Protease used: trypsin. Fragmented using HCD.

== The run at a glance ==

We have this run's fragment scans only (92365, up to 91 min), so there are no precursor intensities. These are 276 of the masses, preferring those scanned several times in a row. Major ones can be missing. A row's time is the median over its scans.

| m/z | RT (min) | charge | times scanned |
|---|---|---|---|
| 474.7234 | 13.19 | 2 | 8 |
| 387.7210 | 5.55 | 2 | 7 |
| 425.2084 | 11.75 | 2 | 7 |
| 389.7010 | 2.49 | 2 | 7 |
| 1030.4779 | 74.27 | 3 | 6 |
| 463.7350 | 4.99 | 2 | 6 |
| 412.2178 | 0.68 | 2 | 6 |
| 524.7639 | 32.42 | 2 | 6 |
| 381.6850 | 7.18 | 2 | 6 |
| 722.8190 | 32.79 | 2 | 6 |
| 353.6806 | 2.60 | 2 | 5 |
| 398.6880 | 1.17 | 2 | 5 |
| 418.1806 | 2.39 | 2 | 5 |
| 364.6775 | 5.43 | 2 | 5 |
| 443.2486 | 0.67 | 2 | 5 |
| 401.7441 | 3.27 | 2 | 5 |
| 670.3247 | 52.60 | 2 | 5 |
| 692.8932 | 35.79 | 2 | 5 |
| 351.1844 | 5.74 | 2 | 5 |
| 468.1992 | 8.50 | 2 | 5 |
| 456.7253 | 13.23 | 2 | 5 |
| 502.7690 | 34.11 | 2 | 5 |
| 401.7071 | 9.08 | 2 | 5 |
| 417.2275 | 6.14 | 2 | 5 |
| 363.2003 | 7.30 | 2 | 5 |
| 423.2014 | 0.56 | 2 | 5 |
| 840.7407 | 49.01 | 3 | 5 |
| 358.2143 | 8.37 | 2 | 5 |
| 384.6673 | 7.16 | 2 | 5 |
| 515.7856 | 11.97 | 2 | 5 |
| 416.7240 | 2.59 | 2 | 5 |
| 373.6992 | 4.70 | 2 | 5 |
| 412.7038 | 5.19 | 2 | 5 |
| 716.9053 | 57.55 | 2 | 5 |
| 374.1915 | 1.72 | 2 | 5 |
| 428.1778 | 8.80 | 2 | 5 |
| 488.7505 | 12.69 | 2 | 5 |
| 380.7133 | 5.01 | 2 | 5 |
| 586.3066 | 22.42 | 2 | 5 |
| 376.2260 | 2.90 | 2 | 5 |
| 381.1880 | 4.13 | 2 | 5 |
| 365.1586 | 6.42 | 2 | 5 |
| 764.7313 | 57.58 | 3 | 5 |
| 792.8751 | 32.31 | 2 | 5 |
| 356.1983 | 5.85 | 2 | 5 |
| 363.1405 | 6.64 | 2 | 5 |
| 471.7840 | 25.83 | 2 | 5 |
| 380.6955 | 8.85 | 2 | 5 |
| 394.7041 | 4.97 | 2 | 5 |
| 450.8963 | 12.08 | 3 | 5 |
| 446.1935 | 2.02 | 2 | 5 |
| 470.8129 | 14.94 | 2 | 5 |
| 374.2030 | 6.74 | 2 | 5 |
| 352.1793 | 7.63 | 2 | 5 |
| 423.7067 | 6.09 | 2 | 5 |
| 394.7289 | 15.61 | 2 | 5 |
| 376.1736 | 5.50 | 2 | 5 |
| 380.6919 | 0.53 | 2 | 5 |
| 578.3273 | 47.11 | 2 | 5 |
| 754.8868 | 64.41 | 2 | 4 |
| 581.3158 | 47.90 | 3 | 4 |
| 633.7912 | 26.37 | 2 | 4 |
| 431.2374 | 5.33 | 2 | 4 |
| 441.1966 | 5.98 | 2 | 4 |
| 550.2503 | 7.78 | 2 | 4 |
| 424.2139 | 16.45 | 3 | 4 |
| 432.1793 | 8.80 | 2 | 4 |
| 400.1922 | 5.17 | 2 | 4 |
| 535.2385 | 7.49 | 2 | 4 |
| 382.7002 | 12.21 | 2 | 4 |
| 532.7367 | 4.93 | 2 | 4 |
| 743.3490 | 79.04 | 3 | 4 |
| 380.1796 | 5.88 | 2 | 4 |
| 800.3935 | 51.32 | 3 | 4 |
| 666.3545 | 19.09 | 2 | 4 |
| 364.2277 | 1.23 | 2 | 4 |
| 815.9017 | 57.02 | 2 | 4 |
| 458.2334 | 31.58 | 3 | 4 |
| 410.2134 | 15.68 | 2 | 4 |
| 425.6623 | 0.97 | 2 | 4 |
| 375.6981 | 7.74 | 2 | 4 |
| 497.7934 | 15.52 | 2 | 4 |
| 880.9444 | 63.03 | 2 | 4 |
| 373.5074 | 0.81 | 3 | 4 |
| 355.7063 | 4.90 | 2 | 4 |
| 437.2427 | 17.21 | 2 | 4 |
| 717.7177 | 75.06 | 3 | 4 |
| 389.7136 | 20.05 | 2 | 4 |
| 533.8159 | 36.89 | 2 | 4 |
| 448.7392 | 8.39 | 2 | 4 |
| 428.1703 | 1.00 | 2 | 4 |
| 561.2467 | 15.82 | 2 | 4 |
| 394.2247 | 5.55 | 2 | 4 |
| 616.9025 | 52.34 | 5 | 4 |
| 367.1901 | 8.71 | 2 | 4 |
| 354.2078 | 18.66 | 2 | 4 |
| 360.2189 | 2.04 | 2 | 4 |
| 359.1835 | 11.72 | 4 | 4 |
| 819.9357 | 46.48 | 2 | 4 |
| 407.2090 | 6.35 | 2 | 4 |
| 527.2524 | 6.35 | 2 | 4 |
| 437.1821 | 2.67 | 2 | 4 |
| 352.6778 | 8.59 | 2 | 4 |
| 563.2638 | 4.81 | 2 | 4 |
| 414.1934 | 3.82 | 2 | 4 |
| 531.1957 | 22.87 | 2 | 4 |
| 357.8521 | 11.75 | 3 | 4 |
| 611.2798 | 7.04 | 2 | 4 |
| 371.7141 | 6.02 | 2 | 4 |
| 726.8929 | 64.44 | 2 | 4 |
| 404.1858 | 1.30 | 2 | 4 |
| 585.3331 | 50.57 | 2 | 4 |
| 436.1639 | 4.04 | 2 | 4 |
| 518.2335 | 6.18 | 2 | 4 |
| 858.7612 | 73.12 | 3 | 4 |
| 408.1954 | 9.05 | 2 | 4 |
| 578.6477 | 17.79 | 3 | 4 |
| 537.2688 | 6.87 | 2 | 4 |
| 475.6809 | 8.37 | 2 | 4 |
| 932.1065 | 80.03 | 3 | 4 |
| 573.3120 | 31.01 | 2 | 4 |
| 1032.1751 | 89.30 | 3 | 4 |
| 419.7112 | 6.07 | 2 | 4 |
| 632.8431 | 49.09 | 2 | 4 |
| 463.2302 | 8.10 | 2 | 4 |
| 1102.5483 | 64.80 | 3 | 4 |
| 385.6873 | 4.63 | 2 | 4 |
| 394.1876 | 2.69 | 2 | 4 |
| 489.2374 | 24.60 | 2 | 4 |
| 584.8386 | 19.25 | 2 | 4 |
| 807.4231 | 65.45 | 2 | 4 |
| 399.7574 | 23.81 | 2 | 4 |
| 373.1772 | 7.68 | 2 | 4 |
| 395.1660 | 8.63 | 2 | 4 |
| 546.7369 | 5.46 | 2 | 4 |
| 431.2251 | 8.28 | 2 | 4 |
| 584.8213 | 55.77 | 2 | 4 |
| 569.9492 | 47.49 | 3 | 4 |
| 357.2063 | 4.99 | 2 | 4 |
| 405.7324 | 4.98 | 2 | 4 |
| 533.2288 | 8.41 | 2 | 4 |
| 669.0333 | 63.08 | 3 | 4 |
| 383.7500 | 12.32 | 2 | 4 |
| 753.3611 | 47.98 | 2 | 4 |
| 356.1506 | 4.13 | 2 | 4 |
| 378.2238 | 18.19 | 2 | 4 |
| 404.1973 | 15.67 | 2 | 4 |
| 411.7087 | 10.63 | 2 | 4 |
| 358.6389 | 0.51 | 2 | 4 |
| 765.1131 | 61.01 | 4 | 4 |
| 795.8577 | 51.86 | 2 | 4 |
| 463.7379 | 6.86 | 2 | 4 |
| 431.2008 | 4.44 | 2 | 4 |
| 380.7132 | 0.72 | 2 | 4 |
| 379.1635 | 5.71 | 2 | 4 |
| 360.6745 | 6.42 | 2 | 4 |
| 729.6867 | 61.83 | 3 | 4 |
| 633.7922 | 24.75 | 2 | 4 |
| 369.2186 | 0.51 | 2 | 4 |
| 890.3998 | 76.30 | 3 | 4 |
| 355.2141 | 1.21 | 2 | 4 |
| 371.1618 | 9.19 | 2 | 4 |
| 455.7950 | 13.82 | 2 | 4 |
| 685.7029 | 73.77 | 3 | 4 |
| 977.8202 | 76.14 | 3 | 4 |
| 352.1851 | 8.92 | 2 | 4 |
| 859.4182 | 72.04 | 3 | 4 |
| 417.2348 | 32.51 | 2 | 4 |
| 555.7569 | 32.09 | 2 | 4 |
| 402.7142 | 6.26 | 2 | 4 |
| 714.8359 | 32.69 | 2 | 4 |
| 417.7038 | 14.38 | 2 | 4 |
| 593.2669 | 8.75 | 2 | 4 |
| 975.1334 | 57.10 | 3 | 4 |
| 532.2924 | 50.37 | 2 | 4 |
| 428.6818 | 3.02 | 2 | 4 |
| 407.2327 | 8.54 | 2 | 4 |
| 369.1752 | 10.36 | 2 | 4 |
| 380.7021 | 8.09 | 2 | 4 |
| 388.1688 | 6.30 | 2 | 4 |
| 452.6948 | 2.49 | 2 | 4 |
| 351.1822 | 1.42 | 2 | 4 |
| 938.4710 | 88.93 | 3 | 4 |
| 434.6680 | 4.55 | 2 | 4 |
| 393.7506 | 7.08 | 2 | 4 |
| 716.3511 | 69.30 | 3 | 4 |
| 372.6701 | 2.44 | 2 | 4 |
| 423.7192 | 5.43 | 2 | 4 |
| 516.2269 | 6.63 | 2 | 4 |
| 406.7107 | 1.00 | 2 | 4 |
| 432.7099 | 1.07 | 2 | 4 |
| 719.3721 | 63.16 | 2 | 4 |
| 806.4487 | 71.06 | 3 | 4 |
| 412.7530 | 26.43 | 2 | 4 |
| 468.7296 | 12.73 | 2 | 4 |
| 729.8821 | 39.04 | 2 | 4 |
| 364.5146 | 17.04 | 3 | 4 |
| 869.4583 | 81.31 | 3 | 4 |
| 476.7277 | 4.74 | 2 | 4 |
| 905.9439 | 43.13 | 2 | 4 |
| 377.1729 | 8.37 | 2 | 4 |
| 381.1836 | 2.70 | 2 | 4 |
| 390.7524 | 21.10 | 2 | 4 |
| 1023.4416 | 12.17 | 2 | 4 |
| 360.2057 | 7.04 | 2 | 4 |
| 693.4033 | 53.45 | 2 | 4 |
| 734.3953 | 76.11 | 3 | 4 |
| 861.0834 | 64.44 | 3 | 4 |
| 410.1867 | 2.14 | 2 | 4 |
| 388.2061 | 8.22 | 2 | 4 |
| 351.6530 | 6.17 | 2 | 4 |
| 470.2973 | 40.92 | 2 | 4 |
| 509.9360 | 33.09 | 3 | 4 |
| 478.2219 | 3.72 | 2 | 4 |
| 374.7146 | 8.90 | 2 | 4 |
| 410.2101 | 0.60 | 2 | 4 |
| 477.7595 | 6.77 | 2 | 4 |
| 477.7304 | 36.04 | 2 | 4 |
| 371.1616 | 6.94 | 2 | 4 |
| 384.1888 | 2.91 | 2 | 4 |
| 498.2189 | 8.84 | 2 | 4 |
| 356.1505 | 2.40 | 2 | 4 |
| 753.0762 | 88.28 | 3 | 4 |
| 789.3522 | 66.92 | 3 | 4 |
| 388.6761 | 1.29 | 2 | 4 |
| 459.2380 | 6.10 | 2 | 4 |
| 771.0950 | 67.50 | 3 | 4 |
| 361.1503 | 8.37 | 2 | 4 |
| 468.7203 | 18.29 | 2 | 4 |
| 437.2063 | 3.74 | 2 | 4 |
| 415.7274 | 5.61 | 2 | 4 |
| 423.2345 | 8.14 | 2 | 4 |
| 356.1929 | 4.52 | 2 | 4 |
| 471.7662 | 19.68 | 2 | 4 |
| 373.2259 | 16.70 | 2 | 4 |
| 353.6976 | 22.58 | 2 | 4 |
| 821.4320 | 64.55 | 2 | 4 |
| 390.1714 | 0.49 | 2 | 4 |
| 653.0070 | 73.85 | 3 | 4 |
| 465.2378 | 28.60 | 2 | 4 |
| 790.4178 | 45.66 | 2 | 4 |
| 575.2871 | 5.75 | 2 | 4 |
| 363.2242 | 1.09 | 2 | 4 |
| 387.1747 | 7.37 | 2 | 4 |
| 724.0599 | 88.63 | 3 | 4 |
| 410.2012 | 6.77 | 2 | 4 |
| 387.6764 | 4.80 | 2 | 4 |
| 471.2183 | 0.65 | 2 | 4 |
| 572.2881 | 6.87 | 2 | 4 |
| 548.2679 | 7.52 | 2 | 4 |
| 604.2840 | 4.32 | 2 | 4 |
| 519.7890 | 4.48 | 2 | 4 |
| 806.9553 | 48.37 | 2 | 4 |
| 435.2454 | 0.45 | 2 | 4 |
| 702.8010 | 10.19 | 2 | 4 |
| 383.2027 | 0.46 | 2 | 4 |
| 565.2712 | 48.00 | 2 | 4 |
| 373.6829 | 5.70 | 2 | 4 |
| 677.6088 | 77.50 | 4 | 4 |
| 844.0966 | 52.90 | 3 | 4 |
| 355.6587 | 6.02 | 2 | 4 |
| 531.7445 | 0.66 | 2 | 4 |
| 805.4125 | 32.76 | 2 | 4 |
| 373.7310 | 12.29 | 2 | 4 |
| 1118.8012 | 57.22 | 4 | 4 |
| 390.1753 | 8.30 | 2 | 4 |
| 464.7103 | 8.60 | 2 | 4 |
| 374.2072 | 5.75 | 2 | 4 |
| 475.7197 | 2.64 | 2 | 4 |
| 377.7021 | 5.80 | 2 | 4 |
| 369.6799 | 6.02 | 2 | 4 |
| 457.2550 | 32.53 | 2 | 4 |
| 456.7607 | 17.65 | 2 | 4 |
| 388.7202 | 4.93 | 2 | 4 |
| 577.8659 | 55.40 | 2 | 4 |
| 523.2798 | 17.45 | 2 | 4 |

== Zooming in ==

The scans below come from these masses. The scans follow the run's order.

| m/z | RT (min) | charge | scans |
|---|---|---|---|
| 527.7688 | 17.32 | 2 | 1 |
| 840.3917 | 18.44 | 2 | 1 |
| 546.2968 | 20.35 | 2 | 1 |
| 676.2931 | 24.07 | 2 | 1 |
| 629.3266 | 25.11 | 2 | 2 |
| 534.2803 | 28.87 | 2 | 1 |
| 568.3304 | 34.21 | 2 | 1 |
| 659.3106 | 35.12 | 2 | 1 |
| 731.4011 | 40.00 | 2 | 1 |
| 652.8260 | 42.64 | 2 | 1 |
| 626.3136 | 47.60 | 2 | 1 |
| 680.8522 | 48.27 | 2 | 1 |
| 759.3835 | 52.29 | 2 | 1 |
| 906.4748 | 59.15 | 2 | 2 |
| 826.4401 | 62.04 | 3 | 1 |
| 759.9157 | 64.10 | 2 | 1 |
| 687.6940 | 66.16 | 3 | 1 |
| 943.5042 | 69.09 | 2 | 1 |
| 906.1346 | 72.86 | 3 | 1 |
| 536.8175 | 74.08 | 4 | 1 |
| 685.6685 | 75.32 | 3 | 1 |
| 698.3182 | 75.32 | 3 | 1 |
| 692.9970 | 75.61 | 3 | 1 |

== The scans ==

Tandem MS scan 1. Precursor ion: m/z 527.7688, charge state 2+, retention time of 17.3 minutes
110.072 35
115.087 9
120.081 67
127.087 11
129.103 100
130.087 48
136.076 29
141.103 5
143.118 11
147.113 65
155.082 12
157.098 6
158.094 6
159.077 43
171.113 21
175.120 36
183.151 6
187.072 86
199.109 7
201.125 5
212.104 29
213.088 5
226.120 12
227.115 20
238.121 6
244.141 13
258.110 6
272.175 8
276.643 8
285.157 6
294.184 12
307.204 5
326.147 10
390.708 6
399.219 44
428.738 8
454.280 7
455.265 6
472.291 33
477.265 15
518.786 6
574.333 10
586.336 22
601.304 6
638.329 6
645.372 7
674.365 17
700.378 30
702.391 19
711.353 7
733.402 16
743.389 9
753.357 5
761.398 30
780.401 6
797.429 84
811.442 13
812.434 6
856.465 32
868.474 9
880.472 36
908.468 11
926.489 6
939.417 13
Plausible peptides:
1. DAAPNNPSLR (confidence 99%)
Annotation: b2 187.072, y7 797.429, y7^2 399.219, a2 159.077, y1 175.120, y4 472.291, y6 700.378, y5 586.336, internal PNN 326.147, y8 868.474, y4-H2O 454.280, y7-NH3 780.401, y7-NH3^2 390.708, b3 258.110, y1-NH3 158.094, y4-NH3 455.265, y5-NH3^2 285.157
Probable co-eluting peptide: TPGPGAQSALR/2 at m/z 527.79, with b2 199.109, y5 574.333, y6 645.372, y7 702.391, y9 856.465

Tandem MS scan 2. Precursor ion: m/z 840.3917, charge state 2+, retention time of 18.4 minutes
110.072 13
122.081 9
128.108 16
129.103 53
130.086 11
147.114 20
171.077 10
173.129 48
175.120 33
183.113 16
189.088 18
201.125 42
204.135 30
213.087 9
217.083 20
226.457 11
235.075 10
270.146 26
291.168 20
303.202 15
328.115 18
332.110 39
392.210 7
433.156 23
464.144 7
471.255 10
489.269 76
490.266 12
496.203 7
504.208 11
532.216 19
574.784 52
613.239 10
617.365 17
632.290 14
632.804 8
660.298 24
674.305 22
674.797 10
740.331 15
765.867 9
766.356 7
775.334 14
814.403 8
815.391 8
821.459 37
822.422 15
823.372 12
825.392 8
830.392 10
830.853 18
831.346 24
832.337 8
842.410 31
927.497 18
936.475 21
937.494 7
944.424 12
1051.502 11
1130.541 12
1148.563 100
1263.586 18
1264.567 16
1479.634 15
Plausible peptides:
1. VTSEDPDDGFKPTSGK (confidence 99%)
Annotation: y11 1148.563, y5 489.269, y1-H2O 129.103, y11^2 574.784, a2 173.129, b2 201.125, internal SED 332.110, y8 821.459, y2 204.135, b3-H2O 270.146, internal PDDGFK 660.298, internal TSED 433.156, y9 936.475, y1 147.114, y3 291.168, internal SE 217.083, b5 532.216, y12 1263.586, internal DPD 328.115, internal TS 189.088, y6 617.365, b2-H2O 183.113, y14^2 740.331, y14 1479.634, y12^2 632.290, y11-H2O 1130.541, y1-NH3 130.086, y10 1051.502, internal TS-H2O 171.077, y5-H2O 471.255, internal DP 213.087, y4 392.210

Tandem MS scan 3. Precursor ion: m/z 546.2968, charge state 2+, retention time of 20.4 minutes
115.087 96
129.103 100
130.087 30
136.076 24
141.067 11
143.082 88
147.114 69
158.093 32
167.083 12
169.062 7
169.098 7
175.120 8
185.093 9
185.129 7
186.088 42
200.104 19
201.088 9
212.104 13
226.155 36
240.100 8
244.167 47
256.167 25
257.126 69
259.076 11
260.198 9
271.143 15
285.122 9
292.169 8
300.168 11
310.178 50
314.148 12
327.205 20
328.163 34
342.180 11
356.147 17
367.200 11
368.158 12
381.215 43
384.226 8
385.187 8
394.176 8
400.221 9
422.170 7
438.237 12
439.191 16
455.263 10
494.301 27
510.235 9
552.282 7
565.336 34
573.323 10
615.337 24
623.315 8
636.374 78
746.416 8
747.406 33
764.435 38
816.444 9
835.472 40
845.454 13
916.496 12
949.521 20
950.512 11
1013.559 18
Plausible peptides:
1. AANAQAALAYK (confidence 99%)
Annotation: y1-H2O 129.103, a2 115.087, b2 143.082, y6 636.374, y1 147.114, b3 257.126, y2 310.178, y3 381.215, internal AN 186.088, y8 835.472, y7 764.435, b4 328.163, y5 565.336, y7-NH3 747.406, internal AN-CO 158.093, y1-NH3 130.087, y4 494.301, internal AAL 256.167, imm Y 136.076, y9 949.521, internal AALA 327.205, internal AQ 200.104, b5-NH3 439.191, internal AQA 271.143, internal NAQ 314.148, a4 300.168, internal AQAA 342.180, b6-NH3 510.235, internal ANAQ 385.187, b3-NH3 240.100, y2-H2O 292.169, internal QAAL 384.226, internal AL 185.129

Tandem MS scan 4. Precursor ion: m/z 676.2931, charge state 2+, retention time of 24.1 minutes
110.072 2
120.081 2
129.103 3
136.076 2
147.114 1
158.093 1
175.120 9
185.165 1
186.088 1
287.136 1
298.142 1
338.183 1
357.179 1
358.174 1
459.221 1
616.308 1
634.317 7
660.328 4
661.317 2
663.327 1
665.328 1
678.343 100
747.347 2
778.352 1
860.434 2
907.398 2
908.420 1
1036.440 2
Plausible peptides:
1. DSIEEDQSMAAR (confidence 90%)
Annotation: y1 175.120, y9 1036.440, y8 907.398, y7 778.352, y1-NH3 158.093, y6 663.327, b3-H2O 298.142

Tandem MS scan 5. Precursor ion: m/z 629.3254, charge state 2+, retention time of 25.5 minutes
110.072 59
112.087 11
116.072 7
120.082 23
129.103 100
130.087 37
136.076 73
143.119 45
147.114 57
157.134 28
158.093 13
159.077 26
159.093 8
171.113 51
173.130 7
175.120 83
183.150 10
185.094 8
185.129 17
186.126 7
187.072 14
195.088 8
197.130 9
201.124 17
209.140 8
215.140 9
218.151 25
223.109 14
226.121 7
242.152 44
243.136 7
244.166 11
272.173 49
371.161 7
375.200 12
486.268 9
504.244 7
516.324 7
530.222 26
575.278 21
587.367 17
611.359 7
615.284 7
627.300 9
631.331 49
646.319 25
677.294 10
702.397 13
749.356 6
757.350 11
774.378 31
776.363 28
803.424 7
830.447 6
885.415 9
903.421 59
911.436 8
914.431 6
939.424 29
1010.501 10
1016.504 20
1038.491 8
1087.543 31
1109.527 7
Plausible peptides:
1. AVAIEQAAEAER (confidence 99%)
Annotation: y1 175.120, y8 903.421, b2 171.113, a2 143.119, b3 242.152, y7 774.378, y10 1087.543, y6 646.319, y5 575.278, y9 1016.504, y1-NH3 158.093, y3 375.200, y7-NH3 757.350, imm R-NH3 112.087, y8-H2O 885.415, y4 504.244

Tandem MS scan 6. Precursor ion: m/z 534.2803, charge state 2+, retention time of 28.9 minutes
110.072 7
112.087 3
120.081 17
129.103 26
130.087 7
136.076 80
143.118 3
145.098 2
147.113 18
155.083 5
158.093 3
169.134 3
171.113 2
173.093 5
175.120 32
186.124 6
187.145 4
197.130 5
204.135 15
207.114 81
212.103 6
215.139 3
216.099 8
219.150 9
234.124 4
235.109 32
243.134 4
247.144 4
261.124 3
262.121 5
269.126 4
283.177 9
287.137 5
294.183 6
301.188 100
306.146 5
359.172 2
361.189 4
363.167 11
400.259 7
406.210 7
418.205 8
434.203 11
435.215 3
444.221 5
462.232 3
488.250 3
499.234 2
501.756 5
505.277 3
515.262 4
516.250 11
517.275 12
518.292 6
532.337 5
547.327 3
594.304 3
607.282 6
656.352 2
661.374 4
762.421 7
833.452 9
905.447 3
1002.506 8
Plausible peptides:
1. AYATNFVPGK (confidence 99%)
Annotation: y3 301.188, a2 207.114, imm Y 136.076, b2 235.109, y1-H2O 129.103, y1 147.113, imm F 120.081, y2 204.135, internal ATNF 434.203, internal TNF 363.167, y8 833.452, y3-H2O 283.177, internal FV-CO 219.150, internal TN 216.099, y7 762.421, y1-NH3 130.087, y4 400.259, y2-H2O 186.124, internal AT 173.093, internal NF 262.121, b3 306.146, internal ATN 287.137, internal VP 197.130, internal PG 155.083, internal FV 247.144, internal ATN-H2O 269.126, internal NFV 361.189, y6 661.374, internal NF-CO 234.124, internal VP-CO 169.134, y5 547.327, internal AT-CO 145.098

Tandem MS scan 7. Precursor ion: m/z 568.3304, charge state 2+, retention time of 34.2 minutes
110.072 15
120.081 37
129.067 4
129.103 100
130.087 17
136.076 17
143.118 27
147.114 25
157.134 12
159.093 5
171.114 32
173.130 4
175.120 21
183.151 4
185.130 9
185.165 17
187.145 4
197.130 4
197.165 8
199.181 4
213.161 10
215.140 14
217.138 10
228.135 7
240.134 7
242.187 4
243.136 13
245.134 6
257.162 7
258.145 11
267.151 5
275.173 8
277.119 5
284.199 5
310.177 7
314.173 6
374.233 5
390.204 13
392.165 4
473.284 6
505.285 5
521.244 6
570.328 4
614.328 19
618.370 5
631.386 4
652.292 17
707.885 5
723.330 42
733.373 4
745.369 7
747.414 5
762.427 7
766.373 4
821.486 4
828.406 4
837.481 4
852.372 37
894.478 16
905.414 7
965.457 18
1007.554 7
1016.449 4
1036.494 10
Plausible peptides:
1. KLFEIMVQK (confidence 99%)
Annotation: y1-H2O 129.103, imm F 120.081, y1 147.114, y1-NH3 130.087, y7 894.478, internal LFE 390.204, y2-NH3 258.145, y2 275.173, y8 1007.554, b6 762.427, y2-H2O 257.162, internal FEIM 521.244, y4 505.285, y6 747.414, y5 618.370, b5 631.386, b2 242.187

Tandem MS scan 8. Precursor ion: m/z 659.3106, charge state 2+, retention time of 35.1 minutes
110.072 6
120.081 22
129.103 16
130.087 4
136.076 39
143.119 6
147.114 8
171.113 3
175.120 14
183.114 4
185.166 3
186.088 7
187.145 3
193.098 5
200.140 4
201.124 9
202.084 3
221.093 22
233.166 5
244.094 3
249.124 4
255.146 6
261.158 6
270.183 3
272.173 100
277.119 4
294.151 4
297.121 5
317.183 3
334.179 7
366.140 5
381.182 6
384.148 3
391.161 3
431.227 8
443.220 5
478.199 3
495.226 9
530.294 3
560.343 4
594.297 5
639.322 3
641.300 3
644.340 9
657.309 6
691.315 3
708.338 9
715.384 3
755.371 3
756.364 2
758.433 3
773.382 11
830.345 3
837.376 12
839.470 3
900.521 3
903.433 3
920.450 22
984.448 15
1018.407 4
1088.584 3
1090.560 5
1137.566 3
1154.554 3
Plausible peptides:
1. YGIFENVNSM[Oxidation]K (confidence 99%)
Annotation: imm Y 136.076, b2 221.093, y8-CH4SO 920.450, imm F 120.081, y1-H2O 129.103, y8 984.448, y7 837.376, y7-CH4SO 773.382, y6 708.338, y4 495.226, y6-CH4SO 644.340, y1 147.114, y4-CH4SO 431.227, b3 334.179, y3 381.182, y10-CH4SO 1090.560, y5 594.297, a2 193.098, y2-NH3 277.119, y1-NH3 130.087, y2 294.151, y3-CH4SO 317.183, internal FEN 391.161, y4-NH3 478.199, y5-CH4SO 530.294, y10 1154.554, y6-NH3 691.315

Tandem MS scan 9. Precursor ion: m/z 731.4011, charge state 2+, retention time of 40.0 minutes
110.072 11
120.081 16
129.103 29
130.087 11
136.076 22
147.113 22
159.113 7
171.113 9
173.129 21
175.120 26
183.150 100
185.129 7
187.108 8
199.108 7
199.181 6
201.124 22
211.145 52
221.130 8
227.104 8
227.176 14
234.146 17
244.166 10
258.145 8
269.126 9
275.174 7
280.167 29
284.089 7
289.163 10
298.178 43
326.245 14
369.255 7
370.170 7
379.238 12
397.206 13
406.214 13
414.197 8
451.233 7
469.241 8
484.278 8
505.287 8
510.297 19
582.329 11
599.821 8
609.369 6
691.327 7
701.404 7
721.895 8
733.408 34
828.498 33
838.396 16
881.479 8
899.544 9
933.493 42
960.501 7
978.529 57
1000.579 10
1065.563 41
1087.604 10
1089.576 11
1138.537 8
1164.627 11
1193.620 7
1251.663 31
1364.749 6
Plausible peptides:
1. PLSVSPGNTVLYSK (confidence 99%)
Annotation: a2 183.150, y9 978.529, b2 211.145, b3 298.178, y10 1065.563, y12 1251.663, y1-H2O 129.103, b3-H2O 280.167, y1 147.113, imm Y 136.076, internal LS 201.124, internal LS-CO 173.129, y4 510.297, y2 234.146, y3 397.206, b4-H2O 379.238, y11 1164.627, internal PGNTVL 582.329, y1-NH3 130.087, internal PGN 269.126, b5 484.278, internal SV 187.108, y8 881.479, internal PGNTV 469.241, internal SV-CO 159.113, y13 1364.749, y5 609.369

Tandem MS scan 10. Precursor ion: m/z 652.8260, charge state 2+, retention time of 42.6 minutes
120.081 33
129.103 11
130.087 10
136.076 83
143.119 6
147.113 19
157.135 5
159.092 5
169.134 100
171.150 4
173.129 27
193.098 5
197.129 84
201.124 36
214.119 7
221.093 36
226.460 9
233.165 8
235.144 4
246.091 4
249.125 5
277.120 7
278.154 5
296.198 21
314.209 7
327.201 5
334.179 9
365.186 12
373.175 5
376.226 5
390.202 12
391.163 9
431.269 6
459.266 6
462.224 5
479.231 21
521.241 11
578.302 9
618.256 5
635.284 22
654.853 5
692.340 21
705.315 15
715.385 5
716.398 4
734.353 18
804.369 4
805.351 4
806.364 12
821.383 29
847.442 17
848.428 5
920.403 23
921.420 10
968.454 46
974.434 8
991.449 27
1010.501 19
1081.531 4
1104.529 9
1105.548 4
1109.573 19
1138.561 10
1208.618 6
Plausible peptides:
1. YGIFENVNSMK selected as M+3 (confidence 90%)
Annotation: imm Y 136.076, y8 968.454, b2 221.093, imm F 120.081, y7 821.383, y4 479.231, y6 692.340, y1 147.113, y3 365.186, b7-NH3 806.364, internal IFE 390.202, y1-H2O 129.103, y10 1138.561, y1-NH3 130.087, b3 334.179, y5 578.302, internal FEN 391.163, a2 193.098, y2 278.154, y9 1081.531

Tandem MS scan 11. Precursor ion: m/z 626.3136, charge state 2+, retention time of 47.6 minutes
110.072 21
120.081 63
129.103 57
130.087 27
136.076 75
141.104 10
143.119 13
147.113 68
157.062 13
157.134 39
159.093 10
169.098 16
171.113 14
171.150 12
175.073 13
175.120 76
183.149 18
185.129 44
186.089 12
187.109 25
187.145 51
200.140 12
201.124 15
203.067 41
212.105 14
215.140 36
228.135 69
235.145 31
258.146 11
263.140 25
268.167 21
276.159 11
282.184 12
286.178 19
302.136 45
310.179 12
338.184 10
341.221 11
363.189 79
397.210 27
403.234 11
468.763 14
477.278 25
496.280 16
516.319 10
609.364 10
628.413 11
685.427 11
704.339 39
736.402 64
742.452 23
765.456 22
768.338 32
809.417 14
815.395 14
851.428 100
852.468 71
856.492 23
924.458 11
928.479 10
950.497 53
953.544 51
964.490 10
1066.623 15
Plausible peptides:
1. SDVVDGYILDR (confidence 99%)
Annotation: y7 851.428, y1 175.120, imm Y 136.076, y6 736.402, y8 950.497, b3 302.136, b2 203.067, a2 175.073, y3 403.234, y4 516.319

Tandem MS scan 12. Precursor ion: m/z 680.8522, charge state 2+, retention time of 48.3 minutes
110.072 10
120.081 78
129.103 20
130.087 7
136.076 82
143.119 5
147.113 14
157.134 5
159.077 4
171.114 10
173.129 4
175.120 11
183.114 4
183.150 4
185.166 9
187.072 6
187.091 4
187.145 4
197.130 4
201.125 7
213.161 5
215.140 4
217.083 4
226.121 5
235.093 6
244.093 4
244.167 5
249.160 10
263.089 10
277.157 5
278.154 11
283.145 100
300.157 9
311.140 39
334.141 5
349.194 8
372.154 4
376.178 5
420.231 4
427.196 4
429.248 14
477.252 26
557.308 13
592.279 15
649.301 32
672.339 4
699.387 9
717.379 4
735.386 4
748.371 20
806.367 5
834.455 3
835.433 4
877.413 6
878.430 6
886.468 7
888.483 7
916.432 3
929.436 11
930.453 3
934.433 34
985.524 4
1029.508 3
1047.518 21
Plausible peptides:
1. MMLVTLDPQQGK (confidence 90%)
Annotation: y1-H2O 129.103, y1 147.113, y5 557.308, b2 263.089, y1-NH3 130.087, y8 886.468, a2 235.093, b3 376.178, y9 985.524, y6 672.339, b9 1029.508

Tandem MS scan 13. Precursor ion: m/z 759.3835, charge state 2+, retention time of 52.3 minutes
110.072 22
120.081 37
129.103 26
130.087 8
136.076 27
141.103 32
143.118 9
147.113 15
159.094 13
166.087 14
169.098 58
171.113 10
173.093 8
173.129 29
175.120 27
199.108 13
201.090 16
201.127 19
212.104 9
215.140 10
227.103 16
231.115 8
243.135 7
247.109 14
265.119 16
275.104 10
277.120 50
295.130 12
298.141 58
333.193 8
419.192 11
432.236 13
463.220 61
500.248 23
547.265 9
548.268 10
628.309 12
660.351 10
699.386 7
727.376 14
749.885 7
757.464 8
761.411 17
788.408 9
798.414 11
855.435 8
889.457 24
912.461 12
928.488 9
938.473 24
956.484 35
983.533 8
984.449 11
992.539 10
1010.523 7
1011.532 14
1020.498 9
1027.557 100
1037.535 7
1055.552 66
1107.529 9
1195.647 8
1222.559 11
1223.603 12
Plausible peptides:
1. RDLDQVAGTVPAEF (confidence 99%)
Annotation: a10 1027.557, b10 1055.552, y4 463.220, internal PAE 298.141, y2-H2O 277.120, imm F 120.081, b9 956.484, b9-H2O 938.473, b4 500.248, b6 727.376, y1 166.087, b5 628.309, y2 295.130, b7 798.414, a9 928.488, b8 855.435, a6 699.386, b10-H2O 1037.535

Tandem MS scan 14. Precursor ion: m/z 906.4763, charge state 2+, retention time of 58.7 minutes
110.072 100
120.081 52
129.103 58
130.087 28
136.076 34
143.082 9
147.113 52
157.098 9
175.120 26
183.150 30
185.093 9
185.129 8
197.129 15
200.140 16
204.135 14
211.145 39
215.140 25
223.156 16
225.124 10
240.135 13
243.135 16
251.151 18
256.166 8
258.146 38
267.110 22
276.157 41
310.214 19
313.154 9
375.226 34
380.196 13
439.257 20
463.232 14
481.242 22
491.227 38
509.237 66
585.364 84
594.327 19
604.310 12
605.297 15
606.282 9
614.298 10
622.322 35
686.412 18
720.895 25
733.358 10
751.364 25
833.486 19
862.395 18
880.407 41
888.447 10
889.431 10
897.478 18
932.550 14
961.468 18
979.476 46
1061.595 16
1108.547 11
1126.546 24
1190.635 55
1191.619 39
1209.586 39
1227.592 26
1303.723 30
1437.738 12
Plausible peptides:
1. ELEHIEEVFTPLVEK (confidence 99%)
Annotation: imm H 110.072, y5 585.364, b4 509.237, y1-H2O 129.103, y10 1190.635, imm F 120.081, y1 147.113, b8 979.476, y2 276.157, b7 880.407, internal PL 211.145, b10-H2O 1209.586, y2-H2O 258.146, b4-H2O 491.227, b5 622.322, y3 375.226, internal PL-CO 183.150, y11 1303.723, y1-NH3 130.087, b10 1227.592, a2 215.140, y12^2 720.895, b6 751.364, b9 1126.546, internal EH 267.110, b8-H2O^2 481.242, internal PLVE 439.257, y7 833.486, a5 594.327, internal PLV 310.214, y6 686.412, b8-H2O 961.468, p-H2O^2 897.478, b7-H2O 862.395, internal HI 251.151, b2 243.135, internal HI-CO 223.156, y9 1061.595, b10-H2O^2 605.297, y8 932.550, internal LEH 380.196, b12 1437.738, b5-H2O 604.310, b2-H2O 225.124, b6-H2O 733.358, b10^2 614.298

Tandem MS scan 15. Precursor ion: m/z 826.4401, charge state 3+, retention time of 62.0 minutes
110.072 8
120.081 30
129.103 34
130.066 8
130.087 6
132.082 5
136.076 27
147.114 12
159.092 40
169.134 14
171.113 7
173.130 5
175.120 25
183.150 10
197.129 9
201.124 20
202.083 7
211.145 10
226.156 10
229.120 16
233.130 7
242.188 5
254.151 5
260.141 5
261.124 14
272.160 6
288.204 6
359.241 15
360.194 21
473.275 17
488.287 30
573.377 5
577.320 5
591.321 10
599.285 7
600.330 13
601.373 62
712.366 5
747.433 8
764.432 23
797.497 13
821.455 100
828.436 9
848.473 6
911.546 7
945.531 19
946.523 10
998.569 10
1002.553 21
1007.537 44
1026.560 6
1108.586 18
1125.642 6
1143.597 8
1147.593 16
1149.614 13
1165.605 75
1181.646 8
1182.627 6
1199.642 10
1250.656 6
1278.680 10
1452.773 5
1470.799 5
Plausible peptides:
1. KPYVIPVGGSNSLGTWGYIEAIR (confidence 90%)
Annotation: y7 821.455, y10 1165.605, b5 601.373, y8 1007.537, imm W 159.092, b4 488.287, imm Y 136.076, y1 175.120, y6 764.432, internal PYV 360.194, internal SL 201.124, y9 1108.586, internal PYVI 473.275, y10-H2O 1147.593, y3 359.241, internal PV-CO 169.134, internal PY 261.124, b7 797.497, b12^2 600.330, b2 226.156, b12-H2O^2 591.321, y11 1278.680, internal IP-CO 183.150, b10 998.569, b12 1199.642, internal IP 211.145, internal PV 197.129, b12-H2O 1181.646, b22-NH3^2 1143.597, internal SN 202.083, b9 911.546, internal PY-CO 233.130, internal LG 171.113, internal LGT 272.160, b12-NH3 1182.627, y2 288.204, internal SL-CO 173.130, b15 1470.799, a5 573.377, internal PVG 254.151
Probable co-eluting peptide: VETGVLKPGMLVTFGPTGLTTEVK/3 at m/z 825.46, with y1 147.114, b2 229.120, y5 577.320, y7 747.433, y8 848.473, y9 945.531, y10 1002.553, b11 1125.642, y11 1149.614

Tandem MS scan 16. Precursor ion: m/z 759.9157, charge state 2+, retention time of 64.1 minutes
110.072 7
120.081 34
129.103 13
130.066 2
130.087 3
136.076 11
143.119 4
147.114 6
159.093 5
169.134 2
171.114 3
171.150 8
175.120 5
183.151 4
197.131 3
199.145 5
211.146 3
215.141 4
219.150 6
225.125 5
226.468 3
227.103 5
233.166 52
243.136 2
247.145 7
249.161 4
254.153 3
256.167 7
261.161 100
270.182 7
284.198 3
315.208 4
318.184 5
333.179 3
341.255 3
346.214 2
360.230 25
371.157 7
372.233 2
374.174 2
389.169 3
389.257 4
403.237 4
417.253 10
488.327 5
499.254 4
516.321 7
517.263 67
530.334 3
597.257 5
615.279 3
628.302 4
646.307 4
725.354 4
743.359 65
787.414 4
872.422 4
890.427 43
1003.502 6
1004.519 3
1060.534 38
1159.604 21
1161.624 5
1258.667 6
Plausible peptides:
1. IFVVGIFPEPSGEK (confidence 99%)
Annotation: b2 261.161, y5 517.263, y7 743.359, a2 233.166, y8 890.427, y10 1060.534, imm F 120.081, b3 360.230, y11 1159.604, y1-H2O 129.103, internal VGIF 417.253, internal VV-CO 171.150, internal EPSG 371.157, internal VVG 256.167, b5 516.321, internal FV 247.145, internal VGI 270.182, y12 1258.667, internal FV-CO 219.150, y1 147.114, internal PE 227.103, internal VV 199.145, internal GIF 318.184, internal PEPSGE 597.257, a5 488.327, internal FVVG 403.237, internal GI-CO 143.119, y7-H2O 725.354, y6-H2O 628.302, y5-H2O 499.254, y8-H2O 872.422, y6 646.307, y3 333.179, y1-NH3 130.087, internal GI 171.114, internal FPE 374.174, internal FVV 346.214

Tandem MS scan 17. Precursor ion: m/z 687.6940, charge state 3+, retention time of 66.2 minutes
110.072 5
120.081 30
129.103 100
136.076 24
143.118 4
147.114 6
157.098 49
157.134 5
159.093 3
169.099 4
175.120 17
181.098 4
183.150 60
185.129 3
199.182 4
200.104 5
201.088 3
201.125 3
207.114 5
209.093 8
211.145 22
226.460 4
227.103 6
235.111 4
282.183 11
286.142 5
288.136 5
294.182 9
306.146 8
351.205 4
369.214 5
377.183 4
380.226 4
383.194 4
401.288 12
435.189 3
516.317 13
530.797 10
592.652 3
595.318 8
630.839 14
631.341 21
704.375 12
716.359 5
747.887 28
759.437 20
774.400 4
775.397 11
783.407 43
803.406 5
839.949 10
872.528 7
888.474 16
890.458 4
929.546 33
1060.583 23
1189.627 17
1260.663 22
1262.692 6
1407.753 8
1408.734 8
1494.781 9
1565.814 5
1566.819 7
Plausible peptides:
1. GVEPIASFAEMGIKDDLLR (confidence 99%)
Annotation: a2 129.103, internal PI-CO 183.150, b2 157.098, y14^2 783.407, y8 929.546, imm F 120.081, y13^2 747.887, y9 1060.583, internal PI 211.145, y11 1260.663, y5 631.341, y6 759.437, y1 175.120, y10 1189.627, y16^2 888.474, y11^2 630.839, y4 516.317, y3 401.288, y12^2 704.375, internal PIA 282.183, y9^2 530.797, y15^2 839.949, y13 1494.781, internal ASF 306.146, y10^2 595.318, y12 1407.753, internal EP-H2O 209.093, y14 M+1 1566.819, y7 872.528, internal EP 227.103, b3 286.142, internal PIAS 369.214, internal SF-CO 207.114, y14 1565.814, internal ASF-H2O 288.136, internal IA-CO 157.134, y14-H2O^2 774.400, internal ASFA 377.183, internal SF 235.111, b4 383.194, y6^2 380.226, internal IA 185.129, internal AE 201.088, y16^3 592.652, internal SFAE 435.189

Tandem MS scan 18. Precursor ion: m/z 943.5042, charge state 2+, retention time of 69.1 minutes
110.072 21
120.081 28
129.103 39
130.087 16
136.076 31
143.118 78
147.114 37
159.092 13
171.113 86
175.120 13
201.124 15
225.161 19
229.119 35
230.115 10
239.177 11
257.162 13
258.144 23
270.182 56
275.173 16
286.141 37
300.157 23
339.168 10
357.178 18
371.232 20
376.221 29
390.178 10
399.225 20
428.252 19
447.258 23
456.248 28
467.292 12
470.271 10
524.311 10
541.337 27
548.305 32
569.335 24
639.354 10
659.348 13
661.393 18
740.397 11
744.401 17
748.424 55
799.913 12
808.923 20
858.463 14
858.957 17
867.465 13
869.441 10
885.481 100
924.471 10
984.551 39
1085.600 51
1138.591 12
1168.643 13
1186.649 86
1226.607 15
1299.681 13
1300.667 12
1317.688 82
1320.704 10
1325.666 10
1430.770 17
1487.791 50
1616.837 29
Plausible peptides:
1. GIVEGLMTTVHSLTATQK (confidence 50%)
2. GIVEGLMTTVHSITATQK (confidence 50%)
I/L variants: identical fragment masses.
Annotation (best match): y8 885.481, b2 171.113, y11 1186.649, y12 1317.688, a2 143.118, b3 270.182, y7 748.424, y10 1085.600, y14 1487.791, y1-H2O 129.103, y9 984.551, internal VEG 286.141, y1 147.114, internal VE 229.119, y5 548.305, y15 1616.837, y3 376.221, b5 456.248, a6 541.337, b6 569.335, y4 447.258, y2-NH3 258.144, internal EGL 300.157, imm H 110.072, b4 399.225, a4 371.232, y15^2 808.923, a5 428.252, y6 661.393, y14^2 744.401, y16^2 M+1 858.957, y13 1430.770, y1-NH3 130.087, y2 275.173, internal TV 201.124, y16^2 858.463, y8-H2O 867.465, y11-H2O 1168.643, y12^2 659.348, y12-H2O 1299.681, y2-H2O 257.162, b11 1138.591, y15-H2O^2 799.913, y12-NH3 1300.667, b13-H2O 1320.704, internal TQ 230.115

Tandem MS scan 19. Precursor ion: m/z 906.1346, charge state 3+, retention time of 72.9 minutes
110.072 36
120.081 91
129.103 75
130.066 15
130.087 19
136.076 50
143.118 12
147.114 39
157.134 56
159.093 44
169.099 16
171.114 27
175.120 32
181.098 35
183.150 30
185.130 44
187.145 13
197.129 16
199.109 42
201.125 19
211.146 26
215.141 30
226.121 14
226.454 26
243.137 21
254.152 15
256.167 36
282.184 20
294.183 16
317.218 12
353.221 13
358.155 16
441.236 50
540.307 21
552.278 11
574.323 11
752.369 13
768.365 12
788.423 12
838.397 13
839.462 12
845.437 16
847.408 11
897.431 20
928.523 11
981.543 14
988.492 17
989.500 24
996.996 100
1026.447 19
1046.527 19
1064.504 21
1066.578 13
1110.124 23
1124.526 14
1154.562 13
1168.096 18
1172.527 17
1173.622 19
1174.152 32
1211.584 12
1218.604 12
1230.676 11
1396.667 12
Plausible peptides:
1. AIPTIEVPALSLDELKEETDNFGSK (confidence 90%)
Annotation: y18^2 996.996, imm F 120.081, y1-H2O 129.103, a2 157.134, internal PTIE 441.236, b2 185.130, y1 147.114, internal PTIEV 540.307, b3 282.184, y1-NH3 130.087, y19^2 1046.527, y9 1026.447, y18-NH3^2 988.492, y10 1154.562, y7 768.365, y12 1396.667, y15-H2O^2 847.408, y5 552.278
Probable co-eluting peptide: ALALGASGIFIGRPVVFSLAAEGEAGIK/3 at m/z 905.51, with b3 256.167, y3 317.218, y6 574.323, y9 845.437

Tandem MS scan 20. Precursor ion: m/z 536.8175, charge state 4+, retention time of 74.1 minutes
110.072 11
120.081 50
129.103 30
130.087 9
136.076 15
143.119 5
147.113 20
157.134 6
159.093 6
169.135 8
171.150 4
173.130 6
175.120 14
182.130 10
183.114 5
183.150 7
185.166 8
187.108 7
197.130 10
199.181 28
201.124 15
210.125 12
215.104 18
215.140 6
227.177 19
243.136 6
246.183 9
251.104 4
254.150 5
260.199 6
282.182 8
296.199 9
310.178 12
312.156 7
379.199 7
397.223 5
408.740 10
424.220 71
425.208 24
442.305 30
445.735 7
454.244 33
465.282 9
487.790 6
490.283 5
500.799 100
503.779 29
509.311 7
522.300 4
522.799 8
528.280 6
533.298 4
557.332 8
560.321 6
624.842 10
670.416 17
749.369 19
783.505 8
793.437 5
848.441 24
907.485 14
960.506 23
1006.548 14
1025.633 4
Plausible peptides:
1. KPPHSFVNVIELLLDPVVK (confidence 99%)
Annotation: imm F 120.081, b8^2 454.244, y1-H2O 129.103, y4 442.305, b9^2 503.779, y1 147.113, y6 670.416, b8 907.485, b9 1006.548, imm H 110.072, b11^2 624.842, y1-NH3 130.087, y2 246.183, internal PVV 296.199, y7 783.505, y5 557.332, internal DPV 312.156, b8-NH3^2 445.735, y3^2 173.130, b10^2 560.321, b7 793.437, b7^2 397.223, y9 1025.633

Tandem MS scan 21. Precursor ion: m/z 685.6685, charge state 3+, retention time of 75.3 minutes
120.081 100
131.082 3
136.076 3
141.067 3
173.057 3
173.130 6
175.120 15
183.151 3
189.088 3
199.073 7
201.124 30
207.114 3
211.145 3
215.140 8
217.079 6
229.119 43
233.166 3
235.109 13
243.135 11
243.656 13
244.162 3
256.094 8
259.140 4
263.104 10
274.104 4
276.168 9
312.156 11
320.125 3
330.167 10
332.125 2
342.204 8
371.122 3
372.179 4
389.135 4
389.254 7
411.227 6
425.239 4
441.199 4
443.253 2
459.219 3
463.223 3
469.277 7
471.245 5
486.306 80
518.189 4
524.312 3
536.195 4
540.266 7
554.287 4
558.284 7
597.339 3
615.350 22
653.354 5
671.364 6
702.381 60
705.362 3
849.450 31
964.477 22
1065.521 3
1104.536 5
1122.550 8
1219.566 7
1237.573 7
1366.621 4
Plausible peptides:
1. VEIESLFDGTDFSEPLTR (confidence 99%)
Annotation: imm F 120.081, y4 486.306, y6 702.381, b2 229.119, y7 849.450, a2 201.124, y5 615.350, y8 964.477, y1 175.120, internal FS 235.109, y4^2 243.656, internal IES-H2O 312.156, internal EI 243.135, internal FD 263.104, internal IES 330.167, y2 276.168, b3 342.204, internal LT 215.140, internal DGT-H2O 256.094, y10 1122.550, y4-NH3 469.277, b5-H2O 540.266, y11 1237.573, b5 558.284, y11-H2O 1219.566, y3 389.254, b6 671.364, y10-H2O 1104.536, b6-H2O 653.354, b4 471.245, y2-NH3 259.140, y12-H2O 1366.621, internal DGTD 389.135, internal DGT 274.104, internal EIE 372.179, internal PL-CO 183.151, internal DG 173.057, y5-H2O 597.339, internal PL 211.145, internal FS-CO 207.114, internal SLFD 463.223, internal FDG 320.125, y9 1065.521, a4 443.253

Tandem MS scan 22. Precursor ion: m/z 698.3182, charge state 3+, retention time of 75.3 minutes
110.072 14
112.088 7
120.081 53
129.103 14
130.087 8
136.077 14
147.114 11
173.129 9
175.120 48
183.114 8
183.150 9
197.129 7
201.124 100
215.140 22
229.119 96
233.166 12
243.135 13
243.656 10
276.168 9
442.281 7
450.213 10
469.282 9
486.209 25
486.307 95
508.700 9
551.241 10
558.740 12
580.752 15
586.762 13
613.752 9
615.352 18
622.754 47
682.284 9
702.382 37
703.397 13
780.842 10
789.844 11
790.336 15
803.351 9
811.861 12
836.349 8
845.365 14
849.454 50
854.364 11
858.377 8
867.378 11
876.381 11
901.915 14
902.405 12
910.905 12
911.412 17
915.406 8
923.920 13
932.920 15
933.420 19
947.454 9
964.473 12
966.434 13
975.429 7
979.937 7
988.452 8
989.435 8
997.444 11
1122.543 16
Compared with scan 21, this peptide measures about 37.95 Da heavier. Recurring here: that scan's y2, y4, y4^2, y5, y6, y7, y8 and y10.
Plausible peptides:
1. VEIESLFDGTDFSEPLTR with a calcium ion in place of two protons (+37.947 Da) (unlocalised) (confidence 90%)
Annotation: a2 201.124, b2 229.119, y4 486.307, imm F 120.081, y7 849.454, y1 175.120, y6 702.382, internal LT 215.140, y16^2 M+1 933.420, y5 615.352, y10 1122.543, y16^2 932.920, y16-H2O^2 923.920, internal EI 243.135, y8 964.473, y14^2 811.861, y17^2 997.444, y15^2 876.381, y15-H2O^2 867.378, y4^2 243.656, y4-NH3 469.282, y2 276.168, y8-NH3 947.454, y14-NH3^2 803.351, imm R-NH3 112.088, internal LT-H2O 197.129

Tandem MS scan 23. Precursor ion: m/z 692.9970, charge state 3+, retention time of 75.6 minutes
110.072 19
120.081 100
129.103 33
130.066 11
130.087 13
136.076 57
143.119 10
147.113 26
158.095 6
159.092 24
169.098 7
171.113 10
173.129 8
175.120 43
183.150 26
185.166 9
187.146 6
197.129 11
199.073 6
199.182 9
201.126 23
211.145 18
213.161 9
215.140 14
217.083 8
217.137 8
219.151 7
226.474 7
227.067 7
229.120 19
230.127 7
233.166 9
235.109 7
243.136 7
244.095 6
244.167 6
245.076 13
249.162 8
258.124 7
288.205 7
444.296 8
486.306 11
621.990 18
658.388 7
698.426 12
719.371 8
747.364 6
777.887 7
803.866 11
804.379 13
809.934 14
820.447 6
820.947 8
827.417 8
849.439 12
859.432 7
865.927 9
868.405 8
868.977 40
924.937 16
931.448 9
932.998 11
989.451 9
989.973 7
Plausible peptides:
1. VEIESLFDGTDFSEPLTR, carrying a sodium ion in place of a proton (+21.982 Da) at an undetermined site (confidence 40%)
Annotation: imm F 120.081, y1 175.120, a2 201.126, b2 229.120, y16^2 924.937, y7 849.439, y4 486.306, y14^2 803.866, y17^2 989.451, y15^2 868.405, y1-NH3 158.095

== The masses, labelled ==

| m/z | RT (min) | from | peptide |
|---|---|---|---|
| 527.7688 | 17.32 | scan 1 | DAAPNNPSLR |
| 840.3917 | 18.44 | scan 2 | VTSEDPDDGFKPTSGK |
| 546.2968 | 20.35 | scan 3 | AANAQAALAYK |
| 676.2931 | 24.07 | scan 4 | DSIEEDQSMAAR |
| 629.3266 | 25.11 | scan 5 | AVAIEQAAEAER |
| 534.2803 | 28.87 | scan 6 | AYATNFVPGK |
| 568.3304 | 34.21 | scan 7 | KLFEIMVQK |
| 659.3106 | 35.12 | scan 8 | YGIFENVNSM[Oxidation]K |
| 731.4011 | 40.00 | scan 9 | PLSVSPGNTVLYSK |
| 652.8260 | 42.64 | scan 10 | YGIFENVNSMK selected as M+3 |
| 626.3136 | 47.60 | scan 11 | SDVVDGYILDR |
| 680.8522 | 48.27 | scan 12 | MMLVTLDPQQGK |
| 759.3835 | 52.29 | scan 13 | RDLDQVAGTVPAEF |
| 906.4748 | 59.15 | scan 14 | ELEHIEEVFTPLVEK |
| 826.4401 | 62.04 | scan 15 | KPYVIPVGGSNSLGTWGYIEAIR |
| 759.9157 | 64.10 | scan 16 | IFVVGIFPEPSGEK |
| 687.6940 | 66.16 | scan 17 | GVEPIASFAEMGIKDDLLR |
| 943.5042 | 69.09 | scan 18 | GIVEGLMTTVHSLTATQK (I or L uncertain) |
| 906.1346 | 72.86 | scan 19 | AIPTIEVPALSLDELKEETDNFGSK |
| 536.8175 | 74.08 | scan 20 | KPPHSFVNVIELLLDPVVK |
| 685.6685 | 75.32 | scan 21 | VEIESLFDGTDFSEPLTR |
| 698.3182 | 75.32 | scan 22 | VEIESLFDGTDFSEPLTR with a calcium ion in place of two protons (+37.947 Da) (unlocalised) |
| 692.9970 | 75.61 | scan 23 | VEIESLFDGTDFSEPLTR and a sodium ion in place of a proton (+21.982 Da), position not fixed by the fragments (only a guess) |